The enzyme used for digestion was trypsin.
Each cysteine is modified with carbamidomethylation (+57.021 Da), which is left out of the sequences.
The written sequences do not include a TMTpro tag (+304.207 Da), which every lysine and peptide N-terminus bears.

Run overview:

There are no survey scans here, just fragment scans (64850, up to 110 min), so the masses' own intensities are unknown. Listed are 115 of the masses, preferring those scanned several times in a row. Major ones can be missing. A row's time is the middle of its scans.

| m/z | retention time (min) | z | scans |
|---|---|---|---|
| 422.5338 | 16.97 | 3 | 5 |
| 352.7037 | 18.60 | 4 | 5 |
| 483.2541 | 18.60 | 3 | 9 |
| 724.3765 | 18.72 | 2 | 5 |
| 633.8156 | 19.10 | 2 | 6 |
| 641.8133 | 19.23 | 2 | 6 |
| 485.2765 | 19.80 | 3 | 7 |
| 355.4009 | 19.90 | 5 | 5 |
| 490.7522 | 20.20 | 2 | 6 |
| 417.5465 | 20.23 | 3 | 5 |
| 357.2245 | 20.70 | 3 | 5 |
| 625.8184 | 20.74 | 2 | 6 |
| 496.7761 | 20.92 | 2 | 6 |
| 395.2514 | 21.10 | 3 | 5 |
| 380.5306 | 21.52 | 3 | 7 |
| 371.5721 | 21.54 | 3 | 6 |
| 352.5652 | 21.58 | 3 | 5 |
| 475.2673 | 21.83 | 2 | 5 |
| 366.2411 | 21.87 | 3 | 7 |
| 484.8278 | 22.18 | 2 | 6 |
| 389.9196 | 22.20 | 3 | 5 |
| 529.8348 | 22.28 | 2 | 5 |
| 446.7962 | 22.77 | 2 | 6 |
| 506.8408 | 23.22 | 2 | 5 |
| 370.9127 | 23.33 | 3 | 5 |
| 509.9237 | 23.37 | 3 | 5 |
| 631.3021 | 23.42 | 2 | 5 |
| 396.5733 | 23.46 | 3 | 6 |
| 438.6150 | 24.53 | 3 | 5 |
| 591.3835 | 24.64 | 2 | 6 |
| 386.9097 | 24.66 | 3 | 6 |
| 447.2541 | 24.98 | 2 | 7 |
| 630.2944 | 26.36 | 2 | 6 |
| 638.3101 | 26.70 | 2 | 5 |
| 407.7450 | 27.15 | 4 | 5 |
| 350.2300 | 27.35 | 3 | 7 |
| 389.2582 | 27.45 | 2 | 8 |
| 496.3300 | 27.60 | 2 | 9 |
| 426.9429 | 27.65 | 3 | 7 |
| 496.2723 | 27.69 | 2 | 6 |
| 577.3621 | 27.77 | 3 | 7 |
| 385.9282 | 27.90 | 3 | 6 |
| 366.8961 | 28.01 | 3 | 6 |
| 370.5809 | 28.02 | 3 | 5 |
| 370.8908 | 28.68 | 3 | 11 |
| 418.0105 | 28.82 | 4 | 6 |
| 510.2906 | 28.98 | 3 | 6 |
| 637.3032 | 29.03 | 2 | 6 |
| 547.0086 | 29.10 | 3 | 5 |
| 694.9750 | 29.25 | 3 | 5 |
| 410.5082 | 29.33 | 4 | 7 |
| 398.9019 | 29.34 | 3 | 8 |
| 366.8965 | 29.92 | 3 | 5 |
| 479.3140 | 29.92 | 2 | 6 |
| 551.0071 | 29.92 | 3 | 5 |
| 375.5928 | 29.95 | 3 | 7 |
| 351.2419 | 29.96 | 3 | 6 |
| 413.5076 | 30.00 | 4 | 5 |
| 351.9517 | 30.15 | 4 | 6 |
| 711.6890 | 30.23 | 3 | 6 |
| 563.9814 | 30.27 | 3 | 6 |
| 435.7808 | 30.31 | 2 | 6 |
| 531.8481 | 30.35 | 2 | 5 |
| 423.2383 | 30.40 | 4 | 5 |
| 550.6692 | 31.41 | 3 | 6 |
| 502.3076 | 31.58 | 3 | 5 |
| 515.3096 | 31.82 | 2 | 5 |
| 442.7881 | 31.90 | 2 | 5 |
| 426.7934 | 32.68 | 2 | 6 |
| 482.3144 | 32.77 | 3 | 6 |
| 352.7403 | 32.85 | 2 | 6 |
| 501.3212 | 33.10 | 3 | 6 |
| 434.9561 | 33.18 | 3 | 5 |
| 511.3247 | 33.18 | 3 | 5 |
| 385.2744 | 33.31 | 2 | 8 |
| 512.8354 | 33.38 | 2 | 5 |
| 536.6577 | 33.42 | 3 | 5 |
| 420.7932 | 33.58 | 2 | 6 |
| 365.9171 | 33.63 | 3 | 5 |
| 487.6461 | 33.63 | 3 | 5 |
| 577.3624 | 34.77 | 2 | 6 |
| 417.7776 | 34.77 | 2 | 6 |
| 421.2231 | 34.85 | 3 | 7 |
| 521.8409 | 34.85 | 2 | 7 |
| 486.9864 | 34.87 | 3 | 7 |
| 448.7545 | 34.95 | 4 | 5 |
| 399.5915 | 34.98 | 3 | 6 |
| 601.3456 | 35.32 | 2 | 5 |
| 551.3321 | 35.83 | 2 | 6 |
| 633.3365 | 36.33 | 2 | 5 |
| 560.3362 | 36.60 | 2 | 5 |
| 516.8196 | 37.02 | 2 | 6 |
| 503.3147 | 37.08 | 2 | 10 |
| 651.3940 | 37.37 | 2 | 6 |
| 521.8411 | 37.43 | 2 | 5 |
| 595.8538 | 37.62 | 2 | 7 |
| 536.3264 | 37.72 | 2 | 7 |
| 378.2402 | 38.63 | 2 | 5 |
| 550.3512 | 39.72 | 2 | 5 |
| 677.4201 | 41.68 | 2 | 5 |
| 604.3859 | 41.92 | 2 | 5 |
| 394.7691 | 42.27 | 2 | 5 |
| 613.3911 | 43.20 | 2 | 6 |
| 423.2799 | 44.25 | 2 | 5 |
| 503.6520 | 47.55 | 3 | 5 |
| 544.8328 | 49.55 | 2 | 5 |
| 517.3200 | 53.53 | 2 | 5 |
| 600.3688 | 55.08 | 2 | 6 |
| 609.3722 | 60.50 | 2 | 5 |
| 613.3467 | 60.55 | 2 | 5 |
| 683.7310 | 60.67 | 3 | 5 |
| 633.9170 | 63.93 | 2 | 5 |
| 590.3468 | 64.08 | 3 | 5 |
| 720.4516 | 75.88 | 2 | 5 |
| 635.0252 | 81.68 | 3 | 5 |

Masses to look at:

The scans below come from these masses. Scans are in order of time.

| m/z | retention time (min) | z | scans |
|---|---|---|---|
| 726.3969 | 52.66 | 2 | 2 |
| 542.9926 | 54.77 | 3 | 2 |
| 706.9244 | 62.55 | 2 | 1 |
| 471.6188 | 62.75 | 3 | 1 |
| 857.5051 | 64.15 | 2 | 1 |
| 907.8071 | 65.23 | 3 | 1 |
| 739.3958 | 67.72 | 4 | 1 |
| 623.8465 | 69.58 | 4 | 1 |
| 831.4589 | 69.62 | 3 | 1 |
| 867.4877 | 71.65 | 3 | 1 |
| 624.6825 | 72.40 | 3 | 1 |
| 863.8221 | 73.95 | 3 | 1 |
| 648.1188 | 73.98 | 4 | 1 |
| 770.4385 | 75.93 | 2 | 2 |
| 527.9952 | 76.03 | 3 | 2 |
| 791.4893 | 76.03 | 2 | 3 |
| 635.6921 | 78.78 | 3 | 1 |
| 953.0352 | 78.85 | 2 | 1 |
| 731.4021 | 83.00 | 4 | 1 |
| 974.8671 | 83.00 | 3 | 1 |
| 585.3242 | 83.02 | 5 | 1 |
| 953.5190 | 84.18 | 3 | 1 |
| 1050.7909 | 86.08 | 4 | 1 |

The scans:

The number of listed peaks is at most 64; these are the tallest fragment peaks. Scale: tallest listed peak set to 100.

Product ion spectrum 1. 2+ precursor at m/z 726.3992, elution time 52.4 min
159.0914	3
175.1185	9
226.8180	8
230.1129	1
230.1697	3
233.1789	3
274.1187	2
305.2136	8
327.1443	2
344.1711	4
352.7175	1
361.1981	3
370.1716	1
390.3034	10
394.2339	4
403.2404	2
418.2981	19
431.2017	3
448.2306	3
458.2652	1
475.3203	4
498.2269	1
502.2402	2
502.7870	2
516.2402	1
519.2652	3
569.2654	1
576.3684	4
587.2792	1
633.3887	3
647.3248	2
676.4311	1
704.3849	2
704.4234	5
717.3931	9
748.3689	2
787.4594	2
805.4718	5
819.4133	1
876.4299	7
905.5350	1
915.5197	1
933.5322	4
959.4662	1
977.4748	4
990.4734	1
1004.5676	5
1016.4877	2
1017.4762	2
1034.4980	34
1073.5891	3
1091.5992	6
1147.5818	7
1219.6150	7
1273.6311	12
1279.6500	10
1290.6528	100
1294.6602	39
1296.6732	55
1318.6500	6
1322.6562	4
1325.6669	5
Assignments: 175.1185 y1 +R, 361.1981 y2 +W, 448.2306 y3 +S, 519.2652 y4 +A, 647.3248 y5 +Q, 748.3689 y6 +T, 819.4133 y7 +A, 876.4299 y8 +G, 977.4748 y9 +T, 1034.4980 y10 +G, 418.2981 b1 +I, 475.3203 b2 +G, 576.3684 b3 +T, 633.3887 b4 +G, 704.4234 b5 +A, 805.4718 b6 +T, 933.5322 b7 +Q, 1004.5676 b8 +A, 1091.5992 b9 +S, 344.1711 y2-NH3, 431.2017 y3-NH3, 502.2402 y4-NH3, 959.4662 y9-H2O, 1016.4877 y10-H2O, 1017.4762 y10-NH3, 787.4594 b6-H2O, 915.5197 b7-H2O, 1073.5891 b9-H2O, 390.3034 a1, 676.4311 a5, 905.5350 a7, 717.3931 precursor-H2O++, 230.1129 internal TGA, 159.0914 W immonium, 305.2136 tag ion
Candidate sequences:
  IGTGATQASWR - 99%

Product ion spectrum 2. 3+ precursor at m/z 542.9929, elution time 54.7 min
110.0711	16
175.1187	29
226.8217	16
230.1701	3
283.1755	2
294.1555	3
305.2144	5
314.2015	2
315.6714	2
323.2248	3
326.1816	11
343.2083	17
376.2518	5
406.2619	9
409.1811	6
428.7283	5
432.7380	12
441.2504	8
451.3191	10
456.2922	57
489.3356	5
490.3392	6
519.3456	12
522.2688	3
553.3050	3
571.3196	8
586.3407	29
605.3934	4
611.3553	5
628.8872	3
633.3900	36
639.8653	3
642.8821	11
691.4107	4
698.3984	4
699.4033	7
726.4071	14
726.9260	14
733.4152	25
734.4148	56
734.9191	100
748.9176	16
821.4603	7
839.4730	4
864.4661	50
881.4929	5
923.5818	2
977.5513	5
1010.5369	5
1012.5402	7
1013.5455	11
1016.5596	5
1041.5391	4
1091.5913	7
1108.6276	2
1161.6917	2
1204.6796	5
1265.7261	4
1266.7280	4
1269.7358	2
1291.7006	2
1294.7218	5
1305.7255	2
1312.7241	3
Assignments: 175.1187 y1 +R, 343.2083 y3 +PA, 456.2922 y4 +I, 571.3196 y5 +D, 881.4929 y8 +PGR, 441.2504 y8++, 1108.6276 y10 +NL, 611.3553 y11++ +L, 406.2619 b1 +T, 519.3456 b2 +L, 633.3900 b3 +N, 586.3407 b8++, 642.8821 b9++ +I, 691.4107 b10++ +P, 726.9260 b11++ +A, 326.1816 y3-NH3, 553.3050 y5-H2O, 864.4661 y8-NH3, 432.7380 y8-NH3++, 977.5513 y9-NH3, 1091.5913 y10-NH3, 1204.6796 y11-NH3, 605.3934 a3, 305.2144 tag ion
Candidate sequences:
  TLNLPGRDIPAR - 99%

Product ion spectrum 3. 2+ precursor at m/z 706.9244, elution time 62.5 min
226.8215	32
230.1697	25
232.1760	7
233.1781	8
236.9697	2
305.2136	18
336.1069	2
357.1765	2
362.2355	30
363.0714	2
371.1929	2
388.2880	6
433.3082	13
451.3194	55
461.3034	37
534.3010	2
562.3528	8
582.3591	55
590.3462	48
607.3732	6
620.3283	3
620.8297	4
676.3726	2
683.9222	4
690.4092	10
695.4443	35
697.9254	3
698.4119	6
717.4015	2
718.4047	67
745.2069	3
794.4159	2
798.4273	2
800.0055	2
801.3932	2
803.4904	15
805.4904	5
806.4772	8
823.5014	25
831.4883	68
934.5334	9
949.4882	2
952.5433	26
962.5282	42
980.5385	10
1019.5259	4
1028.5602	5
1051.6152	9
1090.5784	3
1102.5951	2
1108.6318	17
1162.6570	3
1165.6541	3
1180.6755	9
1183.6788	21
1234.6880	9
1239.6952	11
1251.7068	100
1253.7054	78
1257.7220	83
Assignments: 451.3194 y1 +K, 582.3591 y2 +M, 695.4443 y3 +L, 823.5014 y4 +Q, 952.5433 y5 +E, 1051.6152 y6 +V, 362.2355 b1 +G, 461.3034 b2 +V, 590.3462 b3 +E, 718.4047 b4 +Q, 831.4883 b5 +L, 962.5282 b6 +M, 805.4904 y4-H2O, 806.4772 y4-NH3, 934.5334 y5-H2O, 433.3082 a2, 562.3528 a3, 690.4092 a4, 803.4904 a5, 697.9254 precursor-H2O++, 698.4119 precursor-NH3++, 357.1765 internal VEQ, 371.1929 internal EQL, 305.2136 tag ion
Candidate sequences:
  GVEQLMK - 99%

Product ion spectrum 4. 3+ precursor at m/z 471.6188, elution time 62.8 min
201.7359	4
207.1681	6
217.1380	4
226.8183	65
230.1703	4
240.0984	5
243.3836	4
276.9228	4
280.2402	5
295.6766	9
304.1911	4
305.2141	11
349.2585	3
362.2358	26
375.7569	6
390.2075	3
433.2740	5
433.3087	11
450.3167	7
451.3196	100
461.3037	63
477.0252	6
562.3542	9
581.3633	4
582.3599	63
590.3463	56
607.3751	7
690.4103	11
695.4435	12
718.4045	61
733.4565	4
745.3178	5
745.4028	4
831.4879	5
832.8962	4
Same neutral mass as scan 3, at another charge and at about the same time. Shared peaks include scan 3's b1, b2, b3, b4, b5, y1, y2 and y3.
Assignments: 451.3196 y1 +K, 582.3599 y2 +M, 695.4435 y3 +L, 362.2358 b1 +G, 461.3037 b2 +V, 590.3463 b3 +E, 718.4045 b4 +Q, 831.4879 b5 +L, 433.3087 a2, 562.3542 a3, 690.4103 a4, 305.2141 tag ion
Candidate sequences:
  GVEQLMK - 99%

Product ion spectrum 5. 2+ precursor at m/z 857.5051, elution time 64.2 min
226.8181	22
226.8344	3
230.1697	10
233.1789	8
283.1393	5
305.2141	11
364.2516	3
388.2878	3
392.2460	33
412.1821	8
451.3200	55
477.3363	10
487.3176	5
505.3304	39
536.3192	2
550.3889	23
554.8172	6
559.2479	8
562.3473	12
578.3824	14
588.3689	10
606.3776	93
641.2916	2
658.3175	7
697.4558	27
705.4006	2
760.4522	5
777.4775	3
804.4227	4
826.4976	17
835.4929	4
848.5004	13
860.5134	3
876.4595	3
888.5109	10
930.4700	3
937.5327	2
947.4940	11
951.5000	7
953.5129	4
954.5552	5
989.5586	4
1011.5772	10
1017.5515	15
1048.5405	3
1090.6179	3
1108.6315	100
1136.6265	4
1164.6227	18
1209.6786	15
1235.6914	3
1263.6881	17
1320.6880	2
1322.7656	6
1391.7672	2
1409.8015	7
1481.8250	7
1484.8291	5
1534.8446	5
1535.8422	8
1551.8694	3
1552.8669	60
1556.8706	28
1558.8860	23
Assignments: 451.3200 y1 +K, 550.3889 y2 +V, 697.4558 y3 +F, 826.4976 y4 +E, 954.5552 y5 +Q, 1011.5772 y6 +G, 1108.6315 y7 +P, 554.8172 y7++, 1209.6786 y8 +T, 1322.7656 y9 +L, 392.2460 b1 +S, 505.3304 b2 +L, 606.3776 b3 +T, 760.4522 b5 +PG, 888.5109 b6 +Q, 1017.5515 b7 +E, 1164.6227 b8 +F, 1263.6881 b9 +V, 937.5327 y5-NH3, 1090.6179 y7-H2O, 487.3176 b2-H2O, 588.3689 b3-H2O, 364.2516 a1, 477.3363 a2, 578.3824 a3, 860.5134 a6, 989.5586 a7, 1136.6265 a8, 1235.6914 a9, 848.5004 precursor-H2O++, 283.1393 internal PGQ, 412.1821 internal PGQE, 559.2479 internal PGQEF, 658.3175 internal PGQEFV, 305.2141 tag ion
Candidate sequences:
  SLTPGQEFVK - 99%

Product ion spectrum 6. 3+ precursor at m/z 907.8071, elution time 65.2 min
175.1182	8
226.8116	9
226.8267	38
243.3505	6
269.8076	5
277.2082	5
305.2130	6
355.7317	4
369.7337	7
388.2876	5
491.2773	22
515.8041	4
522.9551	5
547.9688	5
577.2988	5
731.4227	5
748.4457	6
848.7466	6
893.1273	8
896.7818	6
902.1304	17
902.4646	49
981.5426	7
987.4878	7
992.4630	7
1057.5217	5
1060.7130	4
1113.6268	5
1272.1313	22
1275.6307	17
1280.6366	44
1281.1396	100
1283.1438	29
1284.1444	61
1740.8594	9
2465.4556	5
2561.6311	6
Assignments: 175.1182 y1 +R, 369.7337 y3++ +MK, 981.5426 y5 +NE, 491.2773 y5++, 577.2988 y7++ +GD, 987.4878 y14++, 748.4457 b3 +TWR, 1740.8594 b12, 992.4630 b14++ +NE, 731.4227 b3-NH3, 902.1304 precursor-NH3+++, 305.2130 tag ion, 902.4646 precursor-NH3+++ isotope
Candidate sequences:
  TWRPNVAYFEGDNEMKR - 90%

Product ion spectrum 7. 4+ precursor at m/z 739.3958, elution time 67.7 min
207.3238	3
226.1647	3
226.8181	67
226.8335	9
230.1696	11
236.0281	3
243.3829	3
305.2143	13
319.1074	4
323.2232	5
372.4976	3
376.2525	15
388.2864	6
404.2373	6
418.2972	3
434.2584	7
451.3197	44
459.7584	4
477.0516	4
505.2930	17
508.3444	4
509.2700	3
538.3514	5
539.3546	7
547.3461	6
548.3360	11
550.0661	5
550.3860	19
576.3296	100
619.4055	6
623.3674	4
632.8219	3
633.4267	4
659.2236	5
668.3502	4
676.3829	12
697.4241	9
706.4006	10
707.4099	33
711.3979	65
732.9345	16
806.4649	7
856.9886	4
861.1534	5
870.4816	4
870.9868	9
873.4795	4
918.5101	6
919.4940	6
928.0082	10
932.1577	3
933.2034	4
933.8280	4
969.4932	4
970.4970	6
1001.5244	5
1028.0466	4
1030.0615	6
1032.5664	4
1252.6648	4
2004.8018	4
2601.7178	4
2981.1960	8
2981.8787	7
Assignments: 451.3197 y1 +K, 226.1647 y1++, 550.3860 y2 +V, 697.4241 y3 +M(ox), 434.2584 b1 +E, 547.3461 b2 +I, 676.3829 b3 +E, 918.5101 b5 +LE, 732.9345 b7++ +NK, 806.4649 b8++ +F, 870.9868 b9++ +E, 928.0082 b10++ +N, 1001.5244 b11++ +M(ox), 633.4267 y3-CH4SO, 1252.6648 y16-NH3++, 919.4940 b10-NH3++, 319.1074 internal NM(ox)G, 305.2143 tag ion
Candidate sequences:
  EIELENKFENM(ox)GAQM(ox)VK - 90%

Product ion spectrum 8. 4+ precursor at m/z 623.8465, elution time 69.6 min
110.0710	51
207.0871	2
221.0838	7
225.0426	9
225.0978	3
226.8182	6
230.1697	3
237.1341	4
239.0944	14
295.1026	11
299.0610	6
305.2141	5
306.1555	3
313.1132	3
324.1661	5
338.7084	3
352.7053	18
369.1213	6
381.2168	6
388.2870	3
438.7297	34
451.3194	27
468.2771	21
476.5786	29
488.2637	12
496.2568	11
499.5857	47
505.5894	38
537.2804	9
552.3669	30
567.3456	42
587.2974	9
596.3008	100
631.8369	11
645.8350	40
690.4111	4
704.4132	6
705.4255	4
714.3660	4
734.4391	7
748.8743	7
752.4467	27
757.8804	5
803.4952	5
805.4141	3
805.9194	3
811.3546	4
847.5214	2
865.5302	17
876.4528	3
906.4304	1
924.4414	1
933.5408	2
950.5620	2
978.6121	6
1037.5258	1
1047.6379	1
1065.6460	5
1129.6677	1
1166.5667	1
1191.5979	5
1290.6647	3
Assignments: 451.3194 y1 +K, 552.3669 y2 +T, 752.4467 y4 +EA, 865.5302 y5 +L, 978.6121 y6 +L, 1065.6460 y7 +S, 468.2771 b1 +Y, 567.3456 b2 +V, 352.7053 b3++ +H, 381.2168 b4++ +G, 876.4528 b5 +D, 438.7297 b5++, 488.2637 b6++ +V, 1191.5979 b8 +TD, 596.3008 b8++, 1290.6647 b9 +V, 645.8350 b9++, 714.3660 b10++ +H, 476.5786 b10+++, 757.8804 b11++ +S, 505.5894 b11+++, 734.4391 y4-H2O, 847.5214 y5-H2O, 1047.6379 y7-H2O, 587.2974 b8-H2O++, 748.8743 b11-H2O++, 805.4141 b12-H2O++, 207.0871 internal HS-H2O, 225.0978 internal HS, 237.1341 internal VH, 306.1555 internal VHS-H2O, 324.1661 internal VHS, 110.0710 H immonium, 305.2141 tag ion, 805.9194 b12-H2O++ isotope
Candidate sequences:
  YVHGDVTDVHSLLEATK - 99%

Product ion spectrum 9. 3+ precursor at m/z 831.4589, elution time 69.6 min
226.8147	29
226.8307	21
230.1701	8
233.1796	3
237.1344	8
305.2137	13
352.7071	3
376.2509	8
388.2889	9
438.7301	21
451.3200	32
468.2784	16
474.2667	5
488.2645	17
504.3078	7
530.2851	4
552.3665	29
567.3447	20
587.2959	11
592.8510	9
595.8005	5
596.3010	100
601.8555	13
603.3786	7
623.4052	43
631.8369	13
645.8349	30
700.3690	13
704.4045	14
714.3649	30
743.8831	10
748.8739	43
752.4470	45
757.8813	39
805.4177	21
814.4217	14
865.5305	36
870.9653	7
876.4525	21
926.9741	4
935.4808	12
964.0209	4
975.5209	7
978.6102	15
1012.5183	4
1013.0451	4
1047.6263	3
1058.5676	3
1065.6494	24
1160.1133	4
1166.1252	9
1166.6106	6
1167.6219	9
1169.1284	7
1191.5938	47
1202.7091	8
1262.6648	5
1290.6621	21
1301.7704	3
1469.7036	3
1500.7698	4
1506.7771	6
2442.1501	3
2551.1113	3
Same neutral mass as scan 8, at another charge and at about the same time. Recurring here: scan 8's b10++, b11++, y1, y2, y4, y5, y6 and y7.
Assignments: 451.3200 y1 +K, 552.3665 y2 +T, 623.4052 y3 +A, 752.4470 y4 +E, 865.5305 y5 +L, 978.6102 y6 +L, 1065.6494 y7 +S, 1202.7091 y8 +H, 601.8555 y8++, 1301.7704 y9 +V, 1013.0451 y16++, 468.2784 b1 +Y, 567.3447 b2 +V, 704.4045 b3 +H, 352.7071 b3++, 876.4525 b5 +GD, 438.7301 b5++, 975.5209 b6 +V, 488.2645 b6++, 1191.5938 b8 +TD, 596.3010 b8++, 1290.6621 b9 +V, 645.8349 b9++, 714.3649 b10++ +H, 757.8813 b11++ +S, 814.4217 b12++ +L, 870.9653 b13++ +L, 935.4808 b14++ +E, 1047.6263 y7-H2O, 592.8510 y8-H2O++, 1058.5676 b7-H2O, 587.2959 b8-H2O++, 748.8739 b11-H2O++, 805.4177 b12-H2O++, 1012.5183 b16-H2O++, 1262.6648 a9, 237.1344 internal VH, 305.2137 tag ion
Candidate sequences:
  YVHGDVTDVHSLLEATK - 99%

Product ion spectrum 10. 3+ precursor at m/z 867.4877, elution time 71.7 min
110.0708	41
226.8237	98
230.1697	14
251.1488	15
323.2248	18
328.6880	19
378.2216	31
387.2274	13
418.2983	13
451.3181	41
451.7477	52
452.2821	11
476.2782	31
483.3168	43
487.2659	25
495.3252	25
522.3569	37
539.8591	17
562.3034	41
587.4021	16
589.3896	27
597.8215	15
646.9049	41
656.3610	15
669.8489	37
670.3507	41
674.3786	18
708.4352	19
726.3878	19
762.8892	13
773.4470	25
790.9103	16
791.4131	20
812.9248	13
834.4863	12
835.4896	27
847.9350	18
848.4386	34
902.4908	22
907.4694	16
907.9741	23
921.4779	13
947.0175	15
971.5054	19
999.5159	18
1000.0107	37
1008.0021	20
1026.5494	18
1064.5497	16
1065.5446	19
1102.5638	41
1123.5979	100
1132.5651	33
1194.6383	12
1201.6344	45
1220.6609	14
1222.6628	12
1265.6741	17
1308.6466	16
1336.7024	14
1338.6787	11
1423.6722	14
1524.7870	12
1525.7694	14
Assignments: 451.3181 y1 +K, 522.3569 y2 +A, 708.4352 y3 +W, 1308.6466 y9, 1423.6722 y10 +N(deam), 418.2983 b1 +L, 483.3168 b3++ +KD, 539.8591 b4++ +L, 589.3896 b5++ +V, 646.9049 b6++ +N(deam), 947.0175 b12++
Candidate sequences:
  LKDLVN(deam)QDGGENWAK - 98%

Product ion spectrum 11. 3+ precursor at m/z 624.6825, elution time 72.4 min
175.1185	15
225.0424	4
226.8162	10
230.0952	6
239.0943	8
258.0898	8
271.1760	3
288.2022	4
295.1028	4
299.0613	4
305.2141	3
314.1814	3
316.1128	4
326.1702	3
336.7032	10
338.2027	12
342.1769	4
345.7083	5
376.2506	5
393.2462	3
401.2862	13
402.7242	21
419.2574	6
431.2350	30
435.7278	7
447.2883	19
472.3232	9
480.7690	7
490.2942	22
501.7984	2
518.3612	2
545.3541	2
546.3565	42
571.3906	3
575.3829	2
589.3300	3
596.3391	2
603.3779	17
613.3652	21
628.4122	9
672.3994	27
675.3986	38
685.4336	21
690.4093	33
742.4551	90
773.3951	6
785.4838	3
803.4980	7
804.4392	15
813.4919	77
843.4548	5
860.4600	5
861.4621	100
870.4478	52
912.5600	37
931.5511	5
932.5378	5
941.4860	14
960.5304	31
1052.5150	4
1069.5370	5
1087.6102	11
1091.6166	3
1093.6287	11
Assignments: 175.1185 y1 +R, 288.2022 y2 +I, 401.2862 y3 +I, 613.3652 y5 +PD, 773.3951 y6 +C, 870.4478 y7 +P, 435.7278 y7++, 941.4860 y8 +A, 1069.5370 y9 +Q, 419.2574 b1 +N, 490.2942 b2 +A, 603.3779 b3 +L, 690.4093 b4 +S, 803.4980 b5 +L, 931.5511 b6 +Q, 271.1760 y2-NH3, 596.3391 y5-NH3, 1052.5150 y9-NH3, 672.3994 b4-H2O, 785.4838 b5-H2O, 575.3829 a3, 326.1702 internal PDI, 305.2141 tag ion
Candidate sequences:
  NALSLQAPCPDIIR - 99%

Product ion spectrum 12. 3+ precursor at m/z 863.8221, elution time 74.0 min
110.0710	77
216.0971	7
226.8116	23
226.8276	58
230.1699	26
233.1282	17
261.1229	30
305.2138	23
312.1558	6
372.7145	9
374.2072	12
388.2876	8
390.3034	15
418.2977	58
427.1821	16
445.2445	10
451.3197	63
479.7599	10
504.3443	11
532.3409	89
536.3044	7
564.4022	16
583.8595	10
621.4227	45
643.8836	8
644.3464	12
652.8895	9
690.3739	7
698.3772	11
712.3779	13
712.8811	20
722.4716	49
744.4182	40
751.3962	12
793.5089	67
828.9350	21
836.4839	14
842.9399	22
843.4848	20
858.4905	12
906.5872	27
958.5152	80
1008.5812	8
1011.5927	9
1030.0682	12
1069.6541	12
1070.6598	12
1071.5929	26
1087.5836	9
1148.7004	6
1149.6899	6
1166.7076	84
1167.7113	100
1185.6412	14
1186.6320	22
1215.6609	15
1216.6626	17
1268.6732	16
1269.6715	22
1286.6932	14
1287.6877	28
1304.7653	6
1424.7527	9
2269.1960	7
Assignments: 451.3197 y1 +K, 564.4022 y2 +L, 621.4227 y3 +G, 722.4716 y4 +T, 793.5089 y5 +A, 906.5872 y6 +I, 1069.6541 y7 +Y, 1166.7076 y8 +P, 583.8595 y8++, 418.2977 b1 +L, 532.3409 b2 +N, 744.4182 b4 +PD, 843.4848 b5 +V, 958.5152 b6 +D, 1071.5929 b7 +I, 1185.6412 b8 +N, 1286.6932 b9 +T, 712.3779 b10++ +H, 1148.7004 y8-H2O, 1149.6899 y8-NH3, 1268.6732 b9-H2O, 1269.6715 b9-NH3, 390.3034 a1, 504.3443 a2, 216.0971 internal NT, 233.1282 internal PY-CO, 261.1229 internal PY, 312.1558 internal PDV, 374.2072 internal PYI, 427.1821 internal PDVD, 445.2445 internal PYIA, 110.0710 H immonium, 305.2138 tag ion, 712.8811 b10++ isotope, 1070.6598 y7 isotope, 1167.7113 y8 isotope
Candidate sequences:
  LNPDVDINTHPYIATGLK - 99%

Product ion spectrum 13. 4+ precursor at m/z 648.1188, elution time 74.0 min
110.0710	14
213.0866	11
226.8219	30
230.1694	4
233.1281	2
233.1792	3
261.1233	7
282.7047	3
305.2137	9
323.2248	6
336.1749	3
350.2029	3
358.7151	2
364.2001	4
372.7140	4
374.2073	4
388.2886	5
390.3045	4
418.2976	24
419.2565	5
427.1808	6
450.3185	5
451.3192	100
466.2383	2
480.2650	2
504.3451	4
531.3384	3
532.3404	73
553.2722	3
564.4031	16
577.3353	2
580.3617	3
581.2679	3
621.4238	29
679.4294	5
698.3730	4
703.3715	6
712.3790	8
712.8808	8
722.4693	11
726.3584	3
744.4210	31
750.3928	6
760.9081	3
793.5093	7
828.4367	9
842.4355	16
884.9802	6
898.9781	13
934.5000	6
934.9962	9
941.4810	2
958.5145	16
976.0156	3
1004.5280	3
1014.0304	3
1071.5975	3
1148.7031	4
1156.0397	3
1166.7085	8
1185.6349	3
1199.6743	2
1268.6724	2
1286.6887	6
The same neutral mass as scan 12, in a different charge state and at about the same time. The peaks in common include that scan's b9, b10++, y1, y2, y3, y4, y5 and y8.
Assignments: 451.3192 y1 +K, 564.4031 y2 +L, 282.7047 y2++, 621.4238 y3 +G, 722.4693 y4 +T, 793.5093 y5 +A, 1166.7085 y8 +PYI, 418.2976 b1 +L, 532.3404 b2 +N, 744.4210 b4 +PD, 958.5145 b6 +VD, 1071.5975 b7 +I, 1185.6349 b8 +N, 1286.6887 b9 +T, 712.3790 b10++ +H, 760.9081 b11++ +P, 842.4355 b12++ +Y, 898.9781 b13++ +I, 934.5000 b14++ +A, 1148.7031 y8-H2O, 941.4810 b6-NH3, 1268.6724 b9-H2O, 703.3715 b10-H2O++, 976.0156 b15-H2O++, 1004.5280 b16-H2O++, 390.3045 a1, 504.3451 a2, 213.0866 internal PD, 233.1281 internal PY-CO, 261.1233 internal PY, 374.2073 internal PYI, 427.1808 internal PDVD, 466.2383 internal INTH, 110.0710 H immonium, 305.2137 tag ion, 712.8808 b10++ isotope, 934.9962 b14++ isotope
Candidate sequences:
  LNPDVDINTHPYIATGLK - 99%

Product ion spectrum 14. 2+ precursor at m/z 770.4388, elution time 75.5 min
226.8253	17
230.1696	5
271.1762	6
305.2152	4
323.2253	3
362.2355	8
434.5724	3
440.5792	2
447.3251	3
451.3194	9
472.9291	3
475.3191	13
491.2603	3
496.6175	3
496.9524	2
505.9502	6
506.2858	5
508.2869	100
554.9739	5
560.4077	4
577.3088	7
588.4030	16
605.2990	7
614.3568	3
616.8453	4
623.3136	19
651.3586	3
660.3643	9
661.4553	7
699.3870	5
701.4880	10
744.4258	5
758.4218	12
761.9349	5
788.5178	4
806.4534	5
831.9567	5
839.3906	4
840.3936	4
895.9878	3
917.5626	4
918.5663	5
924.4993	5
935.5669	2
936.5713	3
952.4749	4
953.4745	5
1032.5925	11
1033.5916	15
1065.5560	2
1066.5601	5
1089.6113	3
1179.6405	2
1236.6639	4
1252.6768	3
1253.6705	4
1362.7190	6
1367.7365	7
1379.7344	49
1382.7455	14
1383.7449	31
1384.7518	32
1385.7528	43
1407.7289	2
Assignments: 508.2869 y4, 623.3136 y5 +N(deam), 839.3906 y7 +SE, 952.4749 y8 +L, 1065.5560 y9 +L, 362.2355 b1 +G, 475.3191 b2 +L, 588.4030 b3 +L, 701.4880 b4 +L, 788.5178 b5 +S, 917.5626 b6 +E, 1032.5925 b7 +N(deam), 1089.6113 b8 +G, 1252.6768 b9 +Y, 271.1762 y2-NH3, 491.2603 y4-NH3, 447.3251 a2, 560.4077 a3, 305.2152 tag ion, 840.3936 y7 isotope, 918.5663 b6 isotope, 1253.6705 b9 isotope
Candidate sequences:
  GLLLSEN(deam)GYLR - 99%

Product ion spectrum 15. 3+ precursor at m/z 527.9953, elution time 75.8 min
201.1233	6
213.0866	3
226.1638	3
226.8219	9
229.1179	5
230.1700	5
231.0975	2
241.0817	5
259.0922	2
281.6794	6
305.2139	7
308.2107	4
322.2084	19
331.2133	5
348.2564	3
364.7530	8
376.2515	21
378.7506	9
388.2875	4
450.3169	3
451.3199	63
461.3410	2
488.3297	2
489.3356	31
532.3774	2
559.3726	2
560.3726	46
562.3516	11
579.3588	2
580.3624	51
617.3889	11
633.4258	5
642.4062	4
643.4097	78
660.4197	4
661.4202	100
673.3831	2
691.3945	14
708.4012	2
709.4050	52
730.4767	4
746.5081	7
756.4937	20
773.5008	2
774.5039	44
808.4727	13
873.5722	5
Assignments: 451.3199 y1 +K, 226.1638 y1++, 580.3624 y2 +E, 709.4050 y3 +E, 808.4727 y4 +V, 376.2515 b1 +A, 489.3356 b2 +L, 560.3726 b3 +A, 661.4202 b4 +T, 774.5039 b5 +L, 873.5722 b6 +V, 562.3516 y2-H2O, 281.6794 y2-H2O++, 691.3945 y3-H2O, 643.4097 b4-H2O, 756.4937 b5-H2O, 348.2564 a1, 461.3410 a2, 532.3774 a3, 633.4258 a4, 746.5081 a5, 201.1233 internal VE-CO, 229.1179 internal VE, 231.0975 internal EE-CO, 241.0817 internal EE-H2O, 259.0922 internal EE, 305.2139 tag ion
Candidate sequences:
  ALATLVEEK - 99%

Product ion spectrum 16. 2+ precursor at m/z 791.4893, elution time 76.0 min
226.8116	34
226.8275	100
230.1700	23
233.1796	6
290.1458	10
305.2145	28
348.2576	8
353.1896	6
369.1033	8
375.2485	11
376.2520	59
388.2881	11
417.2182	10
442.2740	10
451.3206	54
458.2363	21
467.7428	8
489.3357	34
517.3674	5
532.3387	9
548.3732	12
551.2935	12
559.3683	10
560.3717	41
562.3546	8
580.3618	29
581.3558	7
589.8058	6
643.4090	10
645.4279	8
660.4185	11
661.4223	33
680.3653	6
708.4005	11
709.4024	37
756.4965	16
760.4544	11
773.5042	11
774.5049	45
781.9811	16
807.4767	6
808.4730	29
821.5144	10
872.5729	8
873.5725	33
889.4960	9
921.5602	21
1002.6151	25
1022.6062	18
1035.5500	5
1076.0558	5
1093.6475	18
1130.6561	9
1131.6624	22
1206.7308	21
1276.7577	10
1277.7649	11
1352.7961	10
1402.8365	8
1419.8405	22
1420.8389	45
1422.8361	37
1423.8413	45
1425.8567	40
The same neutral mass as scan 15, in a different charge state and at about the same time. Shared peaks include scan 15's b3, b4, b5, b6, y1, y2, y3 and y4.
Assignments: 451.3206 y1 +K, 580.3618 y2 +E, 709.4024 y3 +E, 808.4730 y4 +V, 921.5602 y5 +L, 1022.6062 y6 +T, 1093.6475 y7 +A, 1206.7308 y8 +L, 376.2520 b1 +A, 489.3357 b2 +L, 560.3717 b3 +A, 661.4223 b4 +T, 774.5049 b5 +L, 873.5725 b6 +V, 1002.6151 b7 +E, 1131.6624 b8 +E, 562.3546 y2-H2O, 643.4090 b4-H2O, 756.4965 b5-H2O, 348.2576 a1, 305.2145 tag ion
Candidate sequences:
  ALATLVEEK - 99%

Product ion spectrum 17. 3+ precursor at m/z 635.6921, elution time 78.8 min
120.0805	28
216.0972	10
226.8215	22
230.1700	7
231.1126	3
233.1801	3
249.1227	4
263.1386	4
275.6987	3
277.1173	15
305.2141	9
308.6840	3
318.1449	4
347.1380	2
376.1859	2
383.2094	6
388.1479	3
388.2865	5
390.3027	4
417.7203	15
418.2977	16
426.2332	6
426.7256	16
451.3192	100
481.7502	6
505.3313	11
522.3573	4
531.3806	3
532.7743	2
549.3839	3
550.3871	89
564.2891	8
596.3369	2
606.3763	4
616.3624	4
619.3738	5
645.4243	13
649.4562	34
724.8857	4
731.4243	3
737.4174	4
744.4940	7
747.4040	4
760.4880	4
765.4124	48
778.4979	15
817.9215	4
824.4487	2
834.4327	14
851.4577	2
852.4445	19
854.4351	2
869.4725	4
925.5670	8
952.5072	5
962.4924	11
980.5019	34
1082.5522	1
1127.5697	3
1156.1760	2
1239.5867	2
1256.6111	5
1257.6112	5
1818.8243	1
Assignments: 451.3192 y1 +K, 550.3871 y2 +V, 275.6987 y2++, 649.4562 y3 +V, 778.4979 y4 +E, 925.5670 y5 +F, 418.2977 b1 +L, 505.3313 b2 +S, 765.4124 b4 +EM, 852.4445 b5 +S, 980.5019 b6 +Q, 1127.5697 b7 +F, 1256.6111 b8 +E, 760.4880 y4-H2O, 616.3624 b3-H2O, 747.4040 b4-H2O, 834.4327 b5-H2O, 962.4924 b6-H2O, 1239.5867 b8-NH3, 390.3027 a1, 606.3763 a3, 737.4174 a4, 824.4487 a5, 952.5072 a6, 216.0972 internal SQ, 249.1227 internal FE-CO, 277.1173 internal FE, 347.1380 internal MSQ, 376.1859 internal FEV, 120.0805 F immonium, 305.2141 tag ion, 1257.6112 b8 isotope
Candidate sequences:
  LSEMSQFEVVK - 99%

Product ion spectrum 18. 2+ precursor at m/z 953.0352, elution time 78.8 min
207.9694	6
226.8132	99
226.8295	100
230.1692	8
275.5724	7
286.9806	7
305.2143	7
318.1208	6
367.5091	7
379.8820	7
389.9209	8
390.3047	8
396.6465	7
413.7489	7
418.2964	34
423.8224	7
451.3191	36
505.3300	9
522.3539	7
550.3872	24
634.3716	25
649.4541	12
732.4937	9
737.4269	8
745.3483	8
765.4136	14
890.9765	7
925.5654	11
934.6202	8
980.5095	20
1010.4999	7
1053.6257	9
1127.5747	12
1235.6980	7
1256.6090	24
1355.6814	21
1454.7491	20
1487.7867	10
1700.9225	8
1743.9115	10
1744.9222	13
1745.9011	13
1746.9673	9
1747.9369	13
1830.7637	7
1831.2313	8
Same neutral mass as scan 17, at another charge and at about the same time. Recurring here: that scan's b4, b6, b7, b8, y1, y2, y3 and y5.
Assignments: 451.3191 y1 +K, 550.3872 y2 +V, 649.4541 y3 +V, 925.5654 y5 +FE, 1053.6257 y6 +Q, 418.2964 b1 +L, 505.3300 b2 +S, 634.3716 b3 +E, 765.4136 b4 +M, 980.5095 b6 +SQ, 1127.5747 b7 +F, 1256.6090 b8 +E, 1355.6814 b9 +V, 1454.7491 b10 +V, 390.3047 a1, 305.2143 tag ion
Candidate sequences:
  LSEMSQFEVVK - 99%

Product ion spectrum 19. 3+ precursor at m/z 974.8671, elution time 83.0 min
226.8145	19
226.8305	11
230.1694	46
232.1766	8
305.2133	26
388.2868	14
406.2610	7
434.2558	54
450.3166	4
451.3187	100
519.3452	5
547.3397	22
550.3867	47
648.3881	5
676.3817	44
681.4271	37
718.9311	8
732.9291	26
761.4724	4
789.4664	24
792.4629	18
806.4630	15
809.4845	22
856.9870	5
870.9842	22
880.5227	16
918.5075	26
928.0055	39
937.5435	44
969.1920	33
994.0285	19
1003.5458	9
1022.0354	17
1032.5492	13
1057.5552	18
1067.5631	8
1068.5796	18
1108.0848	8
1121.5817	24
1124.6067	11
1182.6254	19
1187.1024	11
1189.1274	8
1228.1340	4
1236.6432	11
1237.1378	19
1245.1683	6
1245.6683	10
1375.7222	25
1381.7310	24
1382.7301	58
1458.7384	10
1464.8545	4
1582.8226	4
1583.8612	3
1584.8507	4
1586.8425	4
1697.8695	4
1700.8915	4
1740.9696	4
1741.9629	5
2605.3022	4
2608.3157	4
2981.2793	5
Compared with scan 7, the neutral mass is about 31.97 Da lighter. Recurring here: that scan's b3, b5, b7++, b8++, b9++, b10++, y1 and y2.
Assignments: 451.3187 y1 +K, 550.3867 y2 +V, 681.4271 y3 +M, 809.4845 y4 +Q, 880.5227 y5 +A, 937.5435 y6 +G, 1068.5796 y7 +M, 1182.6254 y8 +N, 1458.7384 y10 +FE, 1067.5631 y13++ +ENK, 1245.1683 y16++ +IEL, 434.2558 b1 +E, 547.3397 b2 +I, 676.3817 b3 +E, 789.4664 b4 +L, 918.5075 b5 +E, 1032.5492 b6 +N, 1464.8545 b7 +K, 732.9291 b7++, 806.4630 b8++ +F, 1740.9696 b9 +E, 870.9842 b9++, 928.0055 b10++ +N, 1022.0354 b12++ +MG, 1057.5552 b13++ +A, 1121.5817 b14++ +Q, 1187.1024 b15++ +M, 1236.6432 b16++ +V, 792.4629 y4-NH3, 1228.1340 b16-NH3++, 406.2610 a1, 519.3452 a2, 648.3881 a3, 761.4724 a4, 969.1920 precursor-NH3+++, 305.2133 tag ion, 1237.1378 b16++ isotope, 1245.6683 y16++ isotope, 1741.9629 b9 isotope
Candidate sequences:
  EIELENKFENMGAQMVK - 99%

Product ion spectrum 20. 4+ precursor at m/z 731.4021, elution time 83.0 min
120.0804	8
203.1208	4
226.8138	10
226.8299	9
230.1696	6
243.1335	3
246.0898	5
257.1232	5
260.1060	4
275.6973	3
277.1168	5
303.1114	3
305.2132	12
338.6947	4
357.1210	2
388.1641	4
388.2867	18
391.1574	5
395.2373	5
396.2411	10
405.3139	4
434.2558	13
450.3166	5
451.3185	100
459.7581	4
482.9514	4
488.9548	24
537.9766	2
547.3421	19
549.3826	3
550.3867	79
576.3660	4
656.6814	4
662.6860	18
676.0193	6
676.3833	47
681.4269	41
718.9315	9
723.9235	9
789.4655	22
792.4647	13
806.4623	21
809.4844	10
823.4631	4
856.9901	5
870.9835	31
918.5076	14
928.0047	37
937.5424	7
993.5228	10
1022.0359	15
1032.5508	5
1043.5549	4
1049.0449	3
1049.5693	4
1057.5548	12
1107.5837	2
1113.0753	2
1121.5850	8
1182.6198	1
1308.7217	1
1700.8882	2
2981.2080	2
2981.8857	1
Same neutral mass as scan 19, in a different charge state and at about the same time. Shared peaks include that scan's b13++, b14++, y1, y2, y3, y4, y6 and y8.
Assignments: 451.3185 y1 +K, 550.3867 y2 +V, 275.6973 y2++, 681.4269 y3 +M, 809.4844 y4 +Q, 937.5424 y6 +GA, 1182.6198 y8 +NM, 434.2558 b1 +E, 547.3421 b2 +I, 676.3833 b3 +E, 789.4655 b4 +L, 918.5076 b5 +E, 1032.5508 b6 +N, 806.4623 b8++ +KF, 870.9835 b9++ +E, 928.0047 b10++ +N, 993.5228 b11++ +M, 1022.0359 b12++ +G, 1057.5548 b13++ +A, 1121.5850 b14++ +Q, 792.4647 y4-NH3, 723.9235 b7-H2O++, 1049.0449 b13-NH3++, 1113.0753 b14-NH3++, 243.1335 internal IE, 246.0898 internal NM, 257.1232 internal GAQ, 260.1060 internal QM, 277.1168 internal FE, 303.1114 internal NMG, 388.1641 internal MGAQ, 391.1574 internal FEN, 823.4631 internal ENKF, 120.0804 F immonium, 305.2132 tag ion
Candidate sequences:
  EIELENKFENMGAQMVK - 99%

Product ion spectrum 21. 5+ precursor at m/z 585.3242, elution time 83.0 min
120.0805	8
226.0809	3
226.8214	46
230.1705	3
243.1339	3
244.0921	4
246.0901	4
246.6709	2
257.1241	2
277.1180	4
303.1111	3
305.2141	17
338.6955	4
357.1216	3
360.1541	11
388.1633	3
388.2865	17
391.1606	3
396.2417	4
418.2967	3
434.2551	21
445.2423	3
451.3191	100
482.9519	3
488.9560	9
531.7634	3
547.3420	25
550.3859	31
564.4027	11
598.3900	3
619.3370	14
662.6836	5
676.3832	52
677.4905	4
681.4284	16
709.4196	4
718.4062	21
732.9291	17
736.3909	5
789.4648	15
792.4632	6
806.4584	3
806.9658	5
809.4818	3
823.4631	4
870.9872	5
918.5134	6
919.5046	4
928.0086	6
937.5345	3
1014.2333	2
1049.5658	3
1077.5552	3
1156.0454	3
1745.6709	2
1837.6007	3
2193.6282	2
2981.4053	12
The same neutral mass as scan 19, in a different charge state and at about the same time. The peaks in common include that scan's b8++, b9++, b10++, y1, y2, y3, y4 and y6.
Assignments: 451.3191 y1 +K, 550.3859 y2 +V, 681.4284 y3 +M, 809.4818 y4 +Q, 937.5345 y6 +GA, 434.2551 b1 +E, 547.3420 b2 +I, 676.3832 b3 +E, 789.4648 b4 +L, 918.5134 b5 +E, 732.9291 b7++ +NK, 806.4584 b8++ +F, 870.9872 b9++ +E, 928.0086 b10++ +N, 792.4632 y4-NH3, 919.5046 b10-NH3++, 226.0809 internal EN-H2O, 243.1339 internal IE, 244.0921 internal EN, 246.0901 internal NM, 257.1241 internal GAQ, 277.1180 internal FE, 303.1111 internal NMG, 388.1633 internal MGAQ, 391.1606 internal FEN, 709.4196 internal KFE, 823.4631 internal ENKF, 120.0805 F immonium, 305.2141 tag ion, 806.9658 b8++ isotope
Candidate sequences:
  EIELENKFENMGAQMVK - 99%

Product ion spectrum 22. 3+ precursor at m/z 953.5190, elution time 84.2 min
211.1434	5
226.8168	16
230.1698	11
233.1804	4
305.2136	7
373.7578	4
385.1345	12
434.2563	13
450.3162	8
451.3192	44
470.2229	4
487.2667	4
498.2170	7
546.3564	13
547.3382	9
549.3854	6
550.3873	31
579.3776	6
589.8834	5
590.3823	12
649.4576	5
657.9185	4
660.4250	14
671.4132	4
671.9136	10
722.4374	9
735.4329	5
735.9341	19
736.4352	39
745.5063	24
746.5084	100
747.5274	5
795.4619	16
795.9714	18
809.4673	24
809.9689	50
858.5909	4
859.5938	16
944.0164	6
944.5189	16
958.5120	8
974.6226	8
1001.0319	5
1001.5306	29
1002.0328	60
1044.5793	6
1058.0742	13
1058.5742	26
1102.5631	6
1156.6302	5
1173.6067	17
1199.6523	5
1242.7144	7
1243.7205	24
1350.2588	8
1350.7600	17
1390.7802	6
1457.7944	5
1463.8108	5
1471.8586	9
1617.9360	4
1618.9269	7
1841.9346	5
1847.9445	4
Assignments: 451.3192 y1 +K, 579.3776 y2 +Q, 795.4619 y4 +SE, 958.5120 y5 +Y, 1199.6523 y8 +GAL, 546.3564 b2 +LQ, 1102.5631 b7, 1173.6067 b8 +A, 1457.7944 y10-H2O, 305.2136 tag ion
Candidate sequences:
  LQPDNTEAPLYIGALYSEQK - 90%

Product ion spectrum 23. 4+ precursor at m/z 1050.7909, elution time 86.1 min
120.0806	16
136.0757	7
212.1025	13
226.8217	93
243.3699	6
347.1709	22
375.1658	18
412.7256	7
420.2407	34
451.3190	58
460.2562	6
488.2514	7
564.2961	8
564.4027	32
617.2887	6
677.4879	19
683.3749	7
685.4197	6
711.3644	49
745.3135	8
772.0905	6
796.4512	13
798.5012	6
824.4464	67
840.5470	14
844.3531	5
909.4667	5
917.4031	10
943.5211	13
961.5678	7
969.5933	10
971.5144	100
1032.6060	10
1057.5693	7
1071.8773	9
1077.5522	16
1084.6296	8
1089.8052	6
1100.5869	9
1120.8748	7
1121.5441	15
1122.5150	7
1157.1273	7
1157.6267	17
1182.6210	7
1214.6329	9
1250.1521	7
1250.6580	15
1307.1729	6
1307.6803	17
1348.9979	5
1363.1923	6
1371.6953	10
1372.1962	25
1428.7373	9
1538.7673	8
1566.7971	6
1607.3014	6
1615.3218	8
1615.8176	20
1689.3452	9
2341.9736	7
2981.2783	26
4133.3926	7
Assignments: 451.3190 y1 +K, 564.4027 y2 +I, 677.4879 y3 +L, 840.5470 y4 +Y, 969.5933 y5 +E, 1084.6296 y6 +D, 1100.5869 y16++, 1157.1273 y17++ +L, 1214.6329 y18++ +D, 1250.1521 y19++ +A, 1307.1729 y20++ +N, 1371.6953 y21++ +E, 1566.7971 y25++, 1615.3218 y26++ +P, 420.2407 b1 +N(deam), 564.2961 b3 +GS, 711.3644 b4 +F, 824.4464 b5 +L, 971.5144 b6 +F, 1182.6210 b9 +PGG, 1120.8748 b28+++, 1363.1923 y21-NH3++, 796.4512 a5, 943.5211 a6, 212.1025 internal PGG, 375.1658 internal PGGY, 488.2514 internal PGGYI, 617.2887 internal PGGYIE, 120.0806 F immonium, 136.0757 Y immonium, 1157.6267 y17++ isotope, 1250.6580 y19++ isotope, 1307.6803 y20++ isotope, 1372.1962 y21++ isotope, 1615.8176 y26++ isotope
Candidate sequences:
  N(deam)GSFLFPGGYIENADLSSYRPITSHSDEYLIK - 99%

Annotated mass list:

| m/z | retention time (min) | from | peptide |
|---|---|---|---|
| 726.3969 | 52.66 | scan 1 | IGTGATQASWR |
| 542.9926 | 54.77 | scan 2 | TLNLPGRDIPAR |
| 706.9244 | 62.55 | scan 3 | GVEQLMK |
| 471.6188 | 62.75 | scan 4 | GVEQLMK |
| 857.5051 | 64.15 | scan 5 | SLTPGQEFVK |
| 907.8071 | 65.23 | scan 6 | TWRPNVAYFEGDNEMKR |
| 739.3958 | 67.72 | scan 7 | EIELENKFENM(ox)GAQM(ox)VK |
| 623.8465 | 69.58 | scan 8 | YVHGDVTDVHSLLEATK |
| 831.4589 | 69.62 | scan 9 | YVHGDVTDVHSLLEATK |
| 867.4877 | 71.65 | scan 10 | LKDLVN(deam)QDGGENWAK |
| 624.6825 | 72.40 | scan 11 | NALSLQAPCPDIIR |
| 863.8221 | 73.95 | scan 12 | LNPDVDINTHPYIATGLK |
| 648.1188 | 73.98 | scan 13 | LNPDVDINTHPYIATGLK |
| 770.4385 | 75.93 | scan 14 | GLLLSEN(deam)GYLR |
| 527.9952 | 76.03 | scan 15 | ALATLVEEK |
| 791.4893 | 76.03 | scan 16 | ALATLVEEK |
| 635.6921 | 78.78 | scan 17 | LSEMSQFEVVK |
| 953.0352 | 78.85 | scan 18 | LSEMSQFEVVK |
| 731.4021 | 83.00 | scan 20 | EIELENKFENMGAQMVK |
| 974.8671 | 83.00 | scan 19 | EIELENKFENMGAQMVK |
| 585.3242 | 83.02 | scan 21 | EIELENKFENMGAQMVK |
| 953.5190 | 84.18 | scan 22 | LQPDNTEAPLYIGALYSEQK |
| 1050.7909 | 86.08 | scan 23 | N(deam)GSFLFPGGYIENADLSSYRPITSHSDEYLIK |